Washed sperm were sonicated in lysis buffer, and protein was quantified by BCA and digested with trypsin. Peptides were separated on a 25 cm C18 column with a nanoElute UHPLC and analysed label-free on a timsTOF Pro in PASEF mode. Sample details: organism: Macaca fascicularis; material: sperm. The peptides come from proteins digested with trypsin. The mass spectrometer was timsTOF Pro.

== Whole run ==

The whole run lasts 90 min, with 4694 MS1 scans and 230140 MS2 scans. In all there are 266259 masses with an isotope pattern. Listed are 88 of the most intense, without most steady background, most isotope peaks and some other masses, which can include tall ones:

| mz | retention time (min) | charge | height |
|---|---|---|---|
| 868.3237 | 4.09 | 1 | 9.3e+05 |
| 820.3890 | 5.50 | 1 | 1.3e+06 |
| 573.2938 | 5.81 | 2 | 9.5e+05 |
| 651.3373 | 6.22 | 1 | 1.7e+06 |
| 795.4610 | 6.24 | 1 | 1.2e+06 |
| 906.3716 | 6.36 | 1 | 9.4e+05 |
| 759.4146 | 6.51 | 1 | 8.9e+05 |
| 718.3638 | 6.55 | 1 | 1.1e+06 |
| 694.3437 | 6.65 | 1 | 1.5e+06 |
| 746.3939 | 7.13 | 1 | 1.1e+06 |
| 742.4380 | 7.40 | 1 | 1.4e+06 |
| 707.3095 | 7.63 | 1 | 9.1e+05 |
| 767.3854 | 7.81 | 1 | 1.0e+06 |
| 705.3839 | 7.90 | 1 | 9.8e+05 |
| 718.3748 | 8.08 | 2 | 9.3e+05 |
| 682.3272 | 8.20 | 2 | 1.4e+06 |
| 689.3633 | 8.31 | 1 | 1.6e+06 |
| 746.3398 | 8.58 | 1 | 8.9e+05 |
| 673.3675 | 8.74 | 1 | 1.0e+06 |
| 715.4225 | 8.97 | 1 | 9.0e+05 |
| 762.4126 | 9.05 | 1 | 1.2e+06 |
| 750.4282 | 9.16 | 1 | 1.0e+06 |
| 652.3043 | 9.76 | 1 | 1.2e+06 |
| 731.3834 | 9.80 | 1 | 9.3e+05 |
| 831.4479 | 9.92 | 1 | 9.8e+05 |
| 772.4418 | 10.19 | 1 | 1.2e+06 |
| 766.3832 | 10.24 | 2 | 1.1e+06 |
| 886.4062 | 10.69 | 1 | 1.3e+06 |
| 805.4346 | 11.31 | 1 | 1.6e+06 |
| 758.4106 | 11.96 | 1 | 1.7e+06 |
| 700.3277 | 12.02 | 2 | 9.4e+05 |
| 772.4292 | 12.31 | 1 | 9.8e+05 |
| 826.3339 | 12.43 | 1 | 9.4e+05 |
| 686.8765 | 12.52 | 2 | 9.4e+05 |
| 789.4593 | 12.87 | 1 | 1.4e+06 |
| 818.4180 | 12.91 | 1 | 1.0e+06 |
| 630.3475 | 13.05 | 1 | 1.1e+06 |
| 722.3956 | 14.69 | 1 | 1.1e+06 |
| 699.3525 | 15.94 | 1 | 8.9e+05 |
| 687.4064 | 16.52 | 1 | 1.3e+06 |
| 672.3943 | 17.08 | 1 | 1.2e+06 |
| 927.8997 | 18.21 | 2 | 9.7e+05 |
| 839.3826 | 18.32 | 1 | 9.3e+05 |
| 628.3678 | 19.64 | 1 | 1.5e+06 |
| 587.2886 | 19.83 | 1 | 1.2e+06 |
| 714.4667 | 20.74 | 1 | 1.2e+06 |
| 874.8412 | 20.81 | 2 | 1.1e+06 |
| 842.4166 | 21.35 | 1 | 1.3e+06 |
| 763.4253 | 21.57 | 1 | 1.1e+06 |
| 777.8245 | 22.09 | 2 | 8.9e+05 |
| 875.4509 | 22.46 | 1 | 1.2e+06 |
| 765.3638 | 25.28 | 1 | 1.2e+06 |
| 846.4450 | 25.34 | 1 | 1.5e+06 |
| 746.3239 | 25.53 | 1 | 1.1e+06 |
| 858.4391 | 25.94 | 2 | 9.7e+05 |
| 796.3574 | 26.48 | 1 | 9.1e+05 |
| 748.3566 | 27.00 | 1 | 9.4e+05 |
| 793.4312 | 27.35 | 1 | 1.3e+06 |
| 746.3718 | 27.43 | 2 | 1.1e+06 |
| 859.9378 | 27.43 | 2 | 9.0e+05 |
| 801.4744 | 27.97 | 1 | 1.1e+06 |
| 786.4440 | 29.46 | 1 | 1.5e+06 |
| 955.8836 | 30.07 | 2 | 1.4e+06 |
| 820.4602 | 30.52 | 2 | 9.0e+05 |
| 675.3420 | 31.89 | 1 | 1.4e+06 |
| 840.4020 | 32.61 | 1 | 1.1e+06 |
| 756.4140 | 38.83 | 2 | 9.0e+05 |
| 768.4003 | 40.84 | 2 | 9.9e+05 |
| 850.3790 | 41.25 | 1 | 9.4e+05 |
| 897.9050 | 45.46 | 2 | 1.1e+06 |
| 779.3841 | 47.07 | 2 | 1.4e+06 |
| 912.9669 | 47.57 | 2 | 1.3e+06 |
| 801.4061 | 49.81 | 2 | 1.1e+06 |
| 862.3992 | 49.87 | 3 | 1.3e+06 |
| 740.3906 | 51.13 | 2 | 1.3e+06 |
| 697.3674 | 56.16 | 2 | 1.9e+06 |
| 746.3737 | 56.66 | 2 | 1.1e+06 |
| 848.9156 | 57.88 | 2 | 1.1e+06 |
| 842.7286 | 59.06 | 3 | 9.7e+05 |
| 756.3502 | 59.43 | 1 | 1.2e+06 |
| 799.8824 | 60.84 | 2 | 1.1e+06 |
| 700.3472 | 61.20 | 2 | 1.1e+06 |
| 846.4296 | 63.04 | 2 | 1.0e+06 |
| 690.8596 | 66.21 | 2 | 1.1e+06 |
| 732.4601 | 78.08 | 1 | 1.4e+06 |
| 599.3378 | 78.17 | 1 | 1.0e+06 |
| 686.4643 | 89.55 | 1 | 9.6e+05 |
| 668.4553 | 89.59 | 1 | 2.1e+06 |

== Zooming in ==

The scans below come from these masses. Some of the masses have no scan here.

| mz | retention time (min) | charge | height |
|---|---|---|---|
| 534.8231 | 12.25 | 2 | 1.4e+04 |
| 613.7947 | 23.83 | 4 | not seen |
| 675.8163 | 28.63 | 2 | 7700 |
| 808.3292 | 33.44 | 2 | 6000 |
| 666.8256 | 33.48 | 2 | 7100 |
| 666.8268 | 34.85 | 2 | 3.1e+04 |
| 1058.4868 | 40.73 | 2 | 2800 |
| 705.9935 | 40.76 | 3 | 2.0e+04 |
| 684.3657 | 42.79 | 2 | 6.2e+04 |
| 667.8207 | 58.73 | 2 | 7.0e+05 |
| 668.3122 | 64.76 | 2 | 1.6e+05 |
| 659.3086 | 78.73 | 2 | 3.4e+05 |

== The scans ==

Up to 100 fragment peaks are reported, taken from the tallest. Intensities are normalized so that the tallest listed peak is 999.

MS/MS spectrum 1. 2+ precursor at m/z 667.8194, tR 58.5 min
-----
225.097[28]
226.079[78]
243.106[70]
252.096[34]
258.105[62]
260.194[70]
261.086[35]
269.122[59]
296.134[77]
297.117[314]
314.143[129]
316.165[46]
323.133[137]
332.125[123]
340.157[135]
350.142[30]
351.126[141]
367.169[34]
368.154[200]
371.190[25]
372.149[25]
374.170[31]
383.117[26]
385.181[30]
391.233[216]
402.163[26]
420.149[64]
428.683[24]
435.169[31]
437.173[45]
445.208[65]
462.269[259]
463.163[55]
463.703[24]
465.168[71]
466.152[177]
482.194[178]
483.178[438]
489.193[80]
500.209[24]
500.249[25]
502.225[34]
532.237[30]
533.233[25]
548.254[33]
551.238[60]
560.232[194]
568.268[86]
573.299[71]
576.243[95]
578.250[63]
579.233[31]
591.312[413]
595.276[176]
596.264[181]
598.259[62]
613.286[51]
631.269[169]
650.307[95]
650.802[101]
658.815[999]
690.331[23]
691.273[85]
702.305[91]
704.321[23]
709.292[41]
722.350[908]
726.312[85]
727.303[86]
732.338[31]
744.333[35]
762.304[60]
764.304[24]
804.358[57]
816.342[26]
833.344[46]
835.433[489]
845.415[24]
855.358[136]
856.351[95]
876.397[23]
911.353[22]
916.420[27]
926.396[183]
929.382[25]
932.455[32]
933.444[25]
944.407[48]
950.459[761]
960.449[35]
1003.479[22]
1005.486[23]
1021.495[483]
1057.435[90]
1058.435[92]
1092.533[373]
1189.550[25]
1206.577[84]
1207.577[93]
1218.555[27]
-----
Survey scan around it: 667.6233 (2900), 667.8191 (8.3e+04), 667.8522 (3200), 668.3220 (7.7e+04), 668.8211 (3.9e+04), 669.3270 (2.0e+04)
Fragment ions:
260.194	y2
391.233	y3
462.269	y4
591.312	y5
722.350	y6
835.433	y7
950.459	y8
1021.495	y9
1092.533	y10
1206.577	y11
243.106	b2
314.143	b3
385.181	b4
500.209	b5
613.286	b6
744.333	b7
944.407	b9
573.299	y5-H2O
932.455	y8-H2O
1003.479	y9-H2O
1189.550	y11-NH3
225.097	b2-H2O
226.079	b2-NH3
296.134	b3-H2O
297.117	b3-NH3
367.169	b4-H2O
368.154	b4-NH3
482.194	b5-H2O
483.178	b5-NH3
595.276	b6-H2O
596.264	b6-NH3
726.312	b7-H2O
727.303	b7-NH3
855.358	b8-H2O
856.351	b8-NH3
926.396	b9-H2O
1057.435	b10-H2O
658.815	p-H2O^2
258.105	internal AAD
261.086	internal ME
316.165	internal AML
332.125	internal MEA
371.190	internal AADI
372.149	internal NAAD
374.170	internal IME
445.208	internal IMEA
463.163	internal MEAM
1058.435	b10-H2O isotope
1207.577	y11 isotope
Ranking:
1. QNAADIMEAMLK 99%

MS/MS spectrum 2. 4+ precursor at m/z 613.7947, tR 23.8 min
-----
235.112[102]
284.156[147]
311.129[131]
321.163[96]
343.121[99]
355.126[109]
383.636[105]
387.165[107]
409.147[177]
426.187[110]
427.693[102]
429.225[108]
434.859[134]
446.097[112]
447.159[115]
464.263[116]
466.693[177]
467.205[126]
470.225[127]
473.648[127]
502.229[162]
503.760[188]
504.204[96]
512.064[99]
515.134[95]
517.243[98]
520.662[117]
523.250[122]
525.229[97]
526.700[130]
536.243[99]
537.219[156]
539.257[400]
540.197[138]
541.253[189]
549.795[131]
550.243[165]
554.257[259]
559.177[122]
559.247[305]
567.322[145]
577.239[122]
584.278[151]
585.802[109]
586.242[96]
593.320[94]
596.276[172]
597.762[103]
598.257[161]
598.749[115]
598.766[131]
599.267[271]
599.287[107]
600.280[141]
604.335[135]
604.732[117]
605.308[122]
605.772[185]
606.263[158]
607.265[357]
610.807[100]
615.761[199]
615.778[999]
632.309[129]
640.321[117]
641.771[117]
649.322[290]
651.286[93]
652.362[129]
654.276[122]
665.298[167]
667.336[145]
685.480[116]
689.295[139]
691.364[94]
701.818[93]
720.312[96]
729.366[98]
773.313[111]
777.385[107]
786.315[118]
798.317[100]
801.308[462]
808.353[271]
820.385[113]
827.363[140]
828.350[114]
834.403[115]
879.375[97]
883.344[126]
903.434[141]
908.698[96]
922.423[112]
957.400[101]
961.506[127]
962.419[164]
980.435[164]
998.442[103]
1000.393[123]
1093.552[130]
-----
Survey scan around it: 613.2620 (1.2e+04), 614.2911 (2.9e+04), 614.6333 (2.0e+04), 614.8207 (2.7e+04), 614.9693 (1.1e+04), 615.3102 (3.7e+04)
Fragment ions:
539.257	y5
808.353	y8
879.375	y9
980.435	y10
559.247	y11^2
651.286	y13^2
554.257	b5
667.336	b6
470.225	b9^2
962.419	y10-H2O
550.243	y11-H2O^2
598.766	y12-H2O^2
599.267	y12-NH3^2
820.385	y17-H2O^2
536.243	b5-H2O
649.322	b6-H2O
777.385	b7-H2O
834.403	b8-H2O
922.423	b9-NH3
610.807	b12-H2O^2
284.156	internal VSP
Ranking:
1. ESIHSIQGSIVSPHTAATN[Ammonia-loss]GGYSR 40%
2. none of these 60%

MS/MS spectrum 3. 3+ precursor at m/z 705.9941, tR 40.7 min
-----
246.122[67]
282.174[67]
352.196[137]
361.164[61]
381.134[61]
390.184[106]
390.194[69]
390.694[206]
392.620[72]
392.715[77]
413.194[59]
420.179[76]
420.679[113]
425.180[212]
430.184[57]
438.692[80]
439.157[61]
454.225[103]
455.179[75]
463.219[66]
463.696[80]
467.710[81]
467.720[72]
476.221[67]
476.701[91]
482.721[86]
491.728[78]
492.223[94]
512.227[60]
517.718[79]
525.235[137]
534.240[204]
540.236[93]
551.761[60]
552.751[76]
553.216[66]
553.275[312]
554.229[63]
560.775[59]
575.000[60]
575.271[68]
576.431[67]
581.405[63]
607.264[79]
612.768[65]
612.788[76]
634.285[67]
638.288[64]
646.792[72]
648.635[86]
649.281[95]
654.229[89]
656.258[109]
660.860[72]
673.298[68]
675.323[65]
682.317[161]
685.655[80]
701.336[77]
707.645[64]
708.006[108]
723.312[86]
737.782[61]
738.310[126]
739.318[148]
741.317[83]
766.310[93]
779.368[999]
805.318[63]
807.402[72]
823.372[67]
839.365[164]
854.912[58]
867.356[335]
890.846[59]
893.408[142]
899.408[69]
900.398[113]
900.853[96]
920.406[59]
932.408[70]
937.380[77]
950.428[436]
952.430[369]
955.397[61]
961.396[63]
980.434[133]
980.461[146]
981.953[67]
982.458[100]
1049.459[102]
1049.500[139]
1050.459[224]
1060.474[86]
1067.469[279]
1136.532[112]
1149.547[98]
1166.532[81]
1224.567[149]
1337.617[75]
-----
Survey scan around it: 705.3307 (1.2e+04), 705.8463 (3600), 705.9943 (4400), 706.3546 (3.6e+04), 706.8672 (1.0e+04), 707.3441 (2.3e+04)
Fragment ions:
553.275	y5
682.317	y6
779.368	y7
390.194	y7^2
893.408	y8
950.428	y9
1049.500	y10
1136.532	y11
352.196	b3
512.227	b4
738.310	b6
867.356	b7
980.461	b8
1067.469	b9
534.240	b9^2
1166.532	b10
1337.617	b12
438.692	y8-NH3^2
932.408	y9-H2O
425.180	b7-H2O^2
1049.459	b9-H2O
525.235	b9-H2O^2
839.365	a7
Ranking:
1. TIHC[Carbamidomethyl]PEELSVGNPEGAFMK 99%

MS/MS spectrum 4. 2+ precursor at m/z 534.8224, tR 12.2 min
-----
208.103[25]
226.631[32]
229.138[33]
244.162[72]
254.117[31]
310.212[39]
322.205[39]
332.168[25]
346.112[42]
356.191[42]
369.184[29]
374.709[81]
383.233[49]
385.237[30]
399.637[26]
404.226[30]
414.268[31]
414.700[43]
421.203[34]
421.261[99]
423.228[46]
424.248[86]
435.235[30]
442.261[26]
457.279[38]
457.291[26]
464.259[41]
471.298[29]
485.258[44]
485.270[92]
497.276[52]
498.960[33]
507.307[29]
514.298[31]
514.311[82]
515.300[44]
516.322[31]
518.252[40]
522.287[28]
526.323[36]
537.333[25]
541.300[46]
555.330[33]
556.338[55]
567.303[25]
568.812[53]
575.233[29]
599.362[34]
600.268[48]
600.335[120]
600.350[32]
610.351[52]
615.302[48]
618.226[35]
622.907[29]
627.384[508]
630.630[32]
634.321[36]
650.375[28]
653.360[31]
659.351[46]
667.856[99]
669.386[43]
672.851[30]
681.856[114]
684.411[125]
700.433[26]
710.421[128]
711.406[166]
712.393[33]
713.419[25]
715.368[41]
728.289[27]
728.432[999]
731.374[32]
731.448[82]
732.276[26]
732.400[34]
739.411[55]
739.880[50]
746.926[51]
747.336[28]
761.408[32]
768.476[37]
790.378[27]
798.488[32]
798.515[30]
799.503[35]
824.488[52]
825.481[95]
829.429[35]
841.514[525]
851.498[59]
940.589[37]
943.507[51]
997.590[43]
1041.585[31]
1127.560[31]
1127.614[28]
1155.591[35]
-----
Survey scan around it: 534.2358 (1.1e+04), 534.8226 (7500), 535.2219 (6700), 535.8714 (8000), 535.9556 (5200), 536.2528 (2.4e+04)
Fragment ions:
244.162	y2
514.311	y4
627.384	y5
728.432	y6
841.514	y7
421.261	y7^2
940.589	y8
997.590	y9
442.261	b5
669.386	b7
825.481	b8
383.233	y3-NH3
497.276	y4-NH3
610.351	y5-NH3
710.421	y6-H2O
711.406	y6-NH3
824.488	y7-NH3
424.248	b5-H2O
537.333	b6-H2O
414.268	a5
Ranking:
1. AGVITLNRPK 99%

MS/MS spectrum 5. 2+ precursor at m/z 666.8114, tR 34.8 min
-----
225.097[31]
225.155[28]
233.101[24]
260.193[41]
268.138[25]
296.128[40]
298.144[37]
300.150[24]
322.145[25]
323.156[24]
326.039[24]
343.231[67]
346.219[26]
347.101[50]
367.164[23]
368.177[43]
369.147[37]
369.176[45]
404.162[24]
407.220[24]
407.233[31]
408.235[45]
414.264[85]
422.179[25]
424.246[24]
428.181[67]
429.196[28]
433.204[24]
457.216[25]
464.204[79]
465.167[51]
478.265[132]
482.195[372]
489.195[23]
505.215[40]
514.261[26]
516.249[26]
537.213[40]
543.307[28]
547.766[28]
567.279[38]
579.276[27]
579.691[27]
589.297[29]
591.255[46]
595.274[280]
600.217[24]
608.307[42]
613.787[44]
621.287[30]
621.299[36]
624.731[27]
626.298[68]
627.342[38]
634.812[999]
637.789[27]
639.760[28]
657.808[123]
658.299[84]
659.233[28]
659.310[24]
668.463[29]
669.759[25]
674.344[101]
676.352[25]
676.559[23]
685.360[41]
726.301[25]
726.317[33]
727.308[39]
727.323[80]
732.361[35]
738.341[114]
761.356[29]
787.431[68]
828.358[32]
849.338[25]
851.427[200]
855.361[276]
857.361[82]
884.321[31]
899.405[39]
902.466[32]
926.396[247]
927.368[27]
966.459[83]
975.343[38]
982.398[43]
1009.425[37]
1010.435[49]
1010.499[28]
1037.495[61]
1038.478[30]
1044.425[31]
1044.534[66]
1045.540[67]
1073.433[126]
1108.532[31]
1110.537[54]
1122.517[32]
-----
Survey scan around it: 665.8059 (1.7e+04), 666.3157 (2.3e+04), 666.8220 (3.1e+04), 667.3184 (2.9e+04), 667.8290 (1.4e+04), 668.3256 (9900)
Fragment ions: no assignments
Ranking: unassigned

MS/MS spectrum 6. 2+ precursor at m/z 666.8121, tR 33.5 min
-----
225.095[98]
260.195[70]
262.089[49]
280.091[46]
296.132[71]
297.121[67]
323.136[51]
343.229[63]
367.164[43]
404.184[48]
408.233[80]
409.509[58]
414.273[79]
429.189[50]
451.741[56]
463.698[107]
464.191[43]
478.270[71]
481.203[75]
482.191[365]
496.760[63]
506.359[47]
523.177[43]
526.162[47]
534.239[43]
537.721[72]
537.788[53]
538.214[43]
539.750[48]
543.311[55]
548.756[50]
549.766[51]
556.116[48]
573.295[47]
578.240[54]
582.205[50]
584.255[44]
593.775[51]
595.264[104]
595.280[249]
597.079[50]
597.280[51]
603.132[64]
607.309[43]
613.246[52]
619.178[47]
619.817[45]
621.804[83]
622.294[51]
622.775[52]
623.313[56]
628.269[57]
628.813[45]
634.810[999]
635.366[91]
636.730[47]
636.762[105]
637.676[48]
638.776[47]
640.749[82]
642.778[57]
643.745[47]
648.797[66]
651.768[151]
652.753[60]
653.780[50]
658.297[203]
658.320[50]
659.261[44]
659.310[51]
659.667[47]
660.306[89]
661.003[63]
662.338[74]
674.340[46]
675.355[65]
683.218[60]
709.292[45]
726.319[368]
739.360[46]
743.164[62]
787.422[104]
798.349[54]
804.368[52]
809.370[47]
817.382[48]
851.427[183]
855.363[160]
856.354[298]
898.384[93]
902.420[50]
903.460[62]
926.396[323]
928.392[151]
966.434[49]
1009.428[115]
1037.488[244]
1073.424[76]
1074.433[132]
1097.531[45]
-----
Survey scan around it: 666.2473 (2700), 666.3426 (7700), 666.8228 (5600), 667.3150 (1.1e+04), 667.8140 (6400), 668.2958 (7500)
Fragment ions:
260.195	y2
478.270	y4
607.309	y5
851.427	y7
482.191	b5
595.280	b6
726.319	b7
855.363	b8
926.396	b9
1073.424	b10
343.229	y3-CH4SO
543.311	y5-CH4SO
593.775	y11-H2O^2
225.095	b2-H2O
296.132	b3-H2O
297.121	b3-NH3
367.164	b4-H2O
464.191	b5-H2O
709.292	b7-NH3
1009.428	b10-CH4SO
634.810	p-CH4SO^2
658.297	p-NH3^2
Ranking:
1. QNAAD[Dehydrated]IMEAM[Oxidation]LK 55%
2. none of these 45%

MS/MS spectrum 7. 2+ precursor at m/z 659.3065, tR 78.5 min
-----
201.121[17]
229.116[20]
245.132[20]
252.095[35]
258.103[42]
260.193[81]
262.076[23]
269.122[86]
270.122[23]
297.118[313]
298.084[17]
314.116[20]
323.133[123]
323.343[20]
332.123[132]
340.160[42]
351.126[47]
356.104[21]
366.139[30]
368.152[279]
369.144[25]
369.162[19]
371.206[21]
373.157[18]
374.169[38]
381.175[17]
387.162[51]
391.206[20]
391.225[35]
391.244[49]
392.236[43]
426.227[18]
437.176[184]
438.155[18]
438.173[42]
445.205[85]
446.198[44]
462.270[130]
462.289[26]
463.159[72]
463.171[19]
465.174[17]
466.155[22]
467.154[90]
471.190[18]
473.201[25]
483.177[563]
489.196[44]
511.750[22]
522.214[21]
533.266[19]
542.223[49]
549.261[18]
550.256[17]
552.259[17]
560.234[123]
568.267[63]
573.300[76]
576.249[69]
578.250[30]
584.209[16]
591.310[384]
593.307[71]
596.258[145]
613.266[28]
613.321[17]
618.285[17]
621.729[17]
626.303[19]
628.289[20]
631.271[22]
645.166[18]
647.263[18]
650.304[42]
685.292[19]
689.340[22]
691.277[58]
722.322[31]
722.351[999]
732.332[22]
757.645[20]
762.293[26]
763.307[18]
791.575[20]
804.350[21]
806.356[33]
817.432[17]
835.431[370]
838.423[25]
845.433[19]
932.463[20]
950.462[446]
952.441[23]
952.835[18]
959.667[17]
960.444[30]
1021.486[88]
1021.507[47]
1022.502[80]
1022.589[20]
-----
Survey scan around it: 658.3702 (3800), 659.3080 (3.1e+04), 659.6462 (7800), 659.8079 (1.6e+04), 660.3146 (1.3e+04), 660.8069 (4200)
Compared with scan 1, the neutral mass is about 17.03 Da lighter. The peaks in common include scan 1's y2, y4, y5, y6, y7, y8 and y9. Moved by the same mass: scan 1's b3 to 297.118, b4 to 368.152, b5 to 483.177, b6 to 596.258.
Fragment ions:
260.193	y2
462.270	y4
591.310	y5
722.351	y6
835.431	y7
950.462	y8
1021.507	y9
297.118	b3
368.152	b4
483.177	b5
596.258	b6
573.300	y5-H2O
817.432	y7-H2O
932.463	y8-H2O
351.126	b4-NH3
465.174	b5-H2O
466.155	b5-NH3
578.250	b6-H2O
269.122	a3
340.160	a4
568.267	a6
650.304	p-H2O^2
201.121	internal DI-CO
229.116	internal DI
314.116	internal MEA-H2O
332.123	internal MEA
374.169	internal IME
445.205	internal IMEA
463.159	internal MEAM
489.196	internal DIME
Ranking:
1. [Gln->pyro-Glu]-QNAADIMEAMLK 99%

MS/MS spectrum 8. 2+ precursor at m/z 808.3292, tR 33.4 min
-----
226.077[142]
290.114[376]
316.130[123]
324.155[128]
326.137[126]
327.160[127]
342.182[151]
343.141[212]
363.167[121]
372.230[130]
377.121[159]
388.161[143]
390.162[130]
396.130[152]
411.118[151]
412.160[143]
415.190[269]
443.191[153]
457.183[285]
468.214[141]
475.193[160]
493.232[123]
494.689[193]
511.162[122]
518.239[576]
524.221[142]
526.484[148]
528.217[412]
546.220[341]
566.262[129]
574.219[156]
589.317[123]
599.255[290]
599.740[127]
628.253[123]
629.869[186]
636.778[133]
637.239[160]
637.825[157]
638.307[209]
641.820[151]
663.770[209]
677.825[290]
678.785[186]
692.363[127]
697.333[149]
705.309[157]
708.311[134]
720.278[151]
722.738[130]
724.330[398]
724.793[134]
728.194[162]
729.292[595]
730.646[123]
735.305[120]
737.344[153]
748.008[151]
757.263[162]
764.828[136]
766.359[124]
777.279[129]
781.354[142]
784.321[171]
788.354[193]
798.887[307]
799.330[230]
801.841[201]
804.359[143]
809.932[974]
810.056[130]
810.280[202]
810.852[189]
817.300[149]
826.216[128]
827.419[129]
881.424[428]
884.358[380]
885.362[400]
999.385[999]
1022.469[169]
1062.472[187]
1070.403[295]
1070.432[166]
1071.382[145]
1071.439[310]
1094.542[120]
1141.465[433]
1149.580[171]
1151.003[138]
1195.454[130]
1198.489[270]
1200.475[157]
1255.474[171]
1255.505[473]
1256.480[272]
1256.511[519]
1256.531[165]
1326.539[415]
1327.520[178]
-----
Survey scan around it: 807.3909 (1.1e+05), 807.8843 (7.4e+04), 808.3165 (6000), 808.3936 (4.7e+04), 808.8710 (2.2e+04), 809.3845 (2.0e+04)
Fragment ions:
724.330	y5
884.358	y6
999.385	y7
1070.432	y8
1141.465	y9
1198.489	y10
599.740	y10^2
1255.505	y11
628.253	y11^2
1326.539	y12
663.770	y12^2
729.292	y13^2
290.114	b3
475.193	b6
546.220	b7
720.278	y13-H2O^2
343.141	b4-H2O
457.183	b6-H2O
528.217	b7-H2O
599.255	b8-H2O
799.330	p-H2O^2
885.362	y6 isotope
1256.511	y11 isotope
Ranking:
1. GTMAGGAADC[Carbamidomethyl]SFWER 99%

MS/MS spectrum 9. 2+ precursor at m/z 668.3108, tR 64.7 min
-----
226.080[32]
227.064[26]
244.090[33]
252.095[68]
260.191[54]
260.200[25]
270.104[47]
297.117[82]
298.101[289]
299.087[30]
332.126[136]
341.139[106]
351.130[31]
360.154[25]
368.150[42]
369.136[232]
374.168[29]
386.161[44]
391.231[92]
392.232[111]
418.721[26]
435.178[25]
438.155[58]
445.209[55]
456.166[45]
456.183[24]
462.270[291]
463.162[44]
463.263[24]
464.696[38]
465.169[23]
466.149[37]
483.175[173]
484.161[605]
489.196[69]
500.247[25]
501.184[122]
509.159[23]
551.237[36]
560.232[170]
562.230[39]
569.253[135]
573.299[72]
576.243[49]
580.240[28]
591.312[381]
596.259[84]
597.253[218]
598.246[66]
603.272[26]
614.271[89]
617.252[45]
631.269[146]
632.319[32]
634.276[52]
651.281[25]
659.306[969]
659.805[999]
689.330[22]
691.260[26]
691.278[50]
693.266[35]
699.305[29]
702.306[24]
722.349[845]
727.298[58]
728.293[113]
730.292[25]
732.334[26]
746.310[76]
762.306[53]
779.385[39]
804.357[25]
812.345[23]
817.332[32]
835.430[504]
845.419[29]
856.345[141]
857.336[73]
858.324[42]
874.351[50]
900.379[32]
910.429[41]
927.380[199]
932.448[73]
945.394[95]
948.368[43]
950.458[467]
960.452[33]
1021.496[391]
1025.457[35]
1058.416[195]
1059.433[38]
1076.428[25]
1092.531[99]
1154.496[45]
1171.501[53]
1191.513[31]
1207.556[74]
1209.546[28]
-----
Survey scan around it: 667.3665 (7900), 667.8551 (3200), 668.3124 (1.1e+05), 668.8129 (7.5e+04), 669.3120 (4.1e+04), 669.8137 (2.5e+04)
Against scan 1, this peptide measures about 0.98 Da heavier. Shared peaks include that scan's y3, y4, y5, y6, y7, y8, y9 and y10. Shifted by that mass: that scan's b2 to 244.090, b4 to 386.161, b5 to 501.184, b6 to 614.271, b9 to 945.394.
Fragment ions:
260.191	y2
391.231	y3
462.270	y4
591.312	y5
722.349	y6
835.430	y7
950.458	y8
1021.496	y9
1092.531	y10
1207.556	y11
244.090	b2
386.161	b4
501.184	b5
614.271	b6
874.351	b8
945.394	b9
1076.428	b10
573.299	y5-H2O
932.448	y8-H2O
226.080	b2-H2O
227.064	b2-NH3
297.117	b3-H2O
298.101	b3-NH3
368.150	b4-H2O
369.136	b4-NH3
483.175	b5-H2O
484.161	b5-NH3
596.259	b6-H2O
727.298	b7-H2O
728.293	b7-NH3
856.345	b8-H2O
927.380	b9-H2O
1058.416	b10-H2O
1171.501	b11-H2O
659.306	p-H2O^2
659.805	p-NH3^2
332.126	internal MEA
360.154	internal DIM
374.168	internal IME
445.209	internal IMEA
463.162	internal MEAM
489.196	internal DIME
Ranking:
1. QN[Deamidated]AADIMEAMLK 99%

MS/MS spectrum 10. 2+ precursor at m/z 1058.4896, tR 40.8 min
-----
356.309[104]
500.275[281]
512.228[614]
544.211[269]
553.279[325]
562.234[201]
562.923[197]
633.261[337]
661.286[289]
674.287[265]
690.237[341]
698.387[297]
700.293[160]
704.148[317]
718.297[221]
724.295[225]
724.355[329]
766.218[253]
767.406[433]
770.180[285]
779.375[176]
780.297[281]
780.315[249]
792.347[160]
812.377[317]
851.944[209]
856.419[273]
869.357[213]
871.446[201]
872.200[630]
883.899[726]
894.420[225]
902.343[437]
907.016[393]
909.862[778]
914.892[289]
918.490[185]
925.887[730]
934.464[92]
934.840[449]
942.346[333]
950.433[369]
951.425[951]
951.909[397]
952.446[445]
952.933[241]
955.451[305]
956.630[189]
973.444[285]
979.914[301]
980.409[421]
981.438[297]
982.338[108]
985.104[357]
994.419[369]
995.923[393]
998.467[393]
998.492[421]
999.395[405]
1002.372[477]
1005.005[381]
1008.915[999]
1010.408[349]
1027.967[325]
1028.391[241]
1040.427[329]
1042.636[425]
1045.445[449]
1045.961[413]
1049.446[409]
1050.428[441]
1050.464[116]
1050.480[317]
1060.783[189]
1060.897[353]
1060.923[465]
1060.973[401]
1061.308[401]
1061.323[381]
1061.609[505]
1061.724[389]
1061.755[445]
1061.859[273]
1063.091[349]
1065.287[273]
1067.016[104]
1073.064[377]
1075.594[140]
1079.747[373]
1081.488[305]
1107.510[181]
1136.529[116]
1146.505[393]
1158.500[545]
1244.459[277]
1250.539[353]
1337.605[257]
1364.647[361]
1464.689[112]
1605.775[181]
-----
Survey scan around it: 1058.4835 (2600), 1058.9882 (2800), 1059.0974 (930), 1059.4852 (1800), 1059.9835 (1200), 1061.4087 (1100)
Fragment ions:
553.279	y5
779.375	y7
950.433	y9
1136.529	y11
951.425	y17^2
512.228	b4
1337.605	b12
Ranking:
1. TIHC[Carbamidomethyl]PEELSVGNPEGAFMK 45%
2. none of these 55%

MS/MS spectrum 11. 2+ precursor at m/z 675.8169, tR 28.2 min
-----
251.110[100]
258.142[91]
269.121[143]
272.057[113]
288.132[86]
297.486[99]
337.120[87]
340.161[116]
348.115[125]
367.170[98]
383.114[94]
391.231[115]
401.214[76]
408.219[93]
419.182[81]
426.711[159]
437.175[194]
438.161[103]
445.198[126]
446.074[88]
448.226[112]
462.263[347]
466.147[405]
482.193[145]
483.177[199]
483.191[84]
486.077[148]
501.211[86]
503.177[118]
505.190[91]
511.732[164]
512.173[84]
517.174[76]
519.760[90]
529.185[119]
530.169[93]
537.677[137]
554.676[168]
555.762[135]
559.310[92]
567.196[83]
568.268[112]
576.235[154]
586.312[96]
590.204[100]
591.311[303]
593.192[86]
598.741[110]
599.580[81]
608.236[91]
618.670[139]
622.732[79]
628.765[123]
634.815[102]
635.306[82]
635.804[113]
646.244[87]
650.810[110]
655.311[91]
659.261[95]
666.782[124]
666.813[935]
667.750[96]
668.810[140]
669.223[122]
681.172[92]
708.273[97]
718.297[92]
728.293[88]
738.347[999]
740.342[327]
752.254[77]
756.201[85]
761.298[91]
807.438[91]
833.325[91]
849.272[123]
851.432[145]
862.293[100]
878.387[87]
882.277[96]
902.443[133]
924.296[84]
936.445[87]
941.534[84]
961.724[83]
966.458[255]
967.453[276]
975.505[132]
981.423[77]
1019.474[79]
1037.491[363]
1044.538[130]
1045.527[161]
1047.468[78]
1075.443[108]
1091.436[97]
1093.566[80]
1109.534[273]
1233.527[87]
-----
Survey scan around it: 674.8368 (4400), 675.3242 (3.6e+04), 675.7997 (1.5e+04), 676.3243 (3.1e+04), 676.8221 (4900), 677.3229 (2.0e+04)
Compared with scan 1, this peptide measures about 16.00 Da heavier. Recurring here: scan 1's y3, y4 and y5. Moved by the same mass: scan 1's y6 to 738.347, y7 to 851.432, y8 to 966.458, y9 to 1037.491.
Fragment ions:
391.231	y3
462.263	y4
591.311	y5
738.347	y6
851.432	y7
966.458	y8
1037.491	y9
1091.436	b10
1019.474	y9-H2O
367.170	b4-H2O
482.193	b5-H2O
483.177	b5-NH3
666.813	p-H2O^2
505.190	internal DIM[Oxidation]E
967.453	y8 isotope
Ranking:
1. QNAADIM[Oxidation]EAMLK 99%

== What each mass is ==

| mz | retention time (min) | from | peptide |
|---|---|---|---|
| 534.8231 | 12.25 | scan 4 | AGVITLNRPK |
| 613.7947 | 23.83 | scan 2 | ESIHSIQGSIVSPHTAATN[Ammonia-loss]GGYSR (only a guess) |
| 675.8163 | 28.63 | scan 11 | QNAADIM[Oxidation]EAMLK |
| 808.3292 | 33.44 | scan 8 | GTMAGGAADC[Carbamidomethyl]SFWER |
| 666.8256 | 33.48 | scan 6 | QNAAD[Dehydrated]IMEAM[Oxidation]LK (uncertain) |
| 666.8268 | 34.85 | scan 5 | unassigned |
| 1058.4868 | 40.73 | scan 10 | TIHC[Carbamidomethyl]PEELSVGNPEGAFMK (only a guess) |
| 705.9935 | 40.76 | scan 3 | TIHC[Carbamidomethyl]PEELSVGNPEGAFMK |
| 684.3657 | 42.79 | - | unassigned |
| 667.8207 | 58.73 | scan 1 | QNAADIMEAMLK |
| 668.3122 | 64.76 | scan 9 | QN[Deamidated]AADIMEAMLK |
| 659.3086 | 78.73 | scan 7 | [Gln->pyro-Glu]-QNAADIMEAMLK |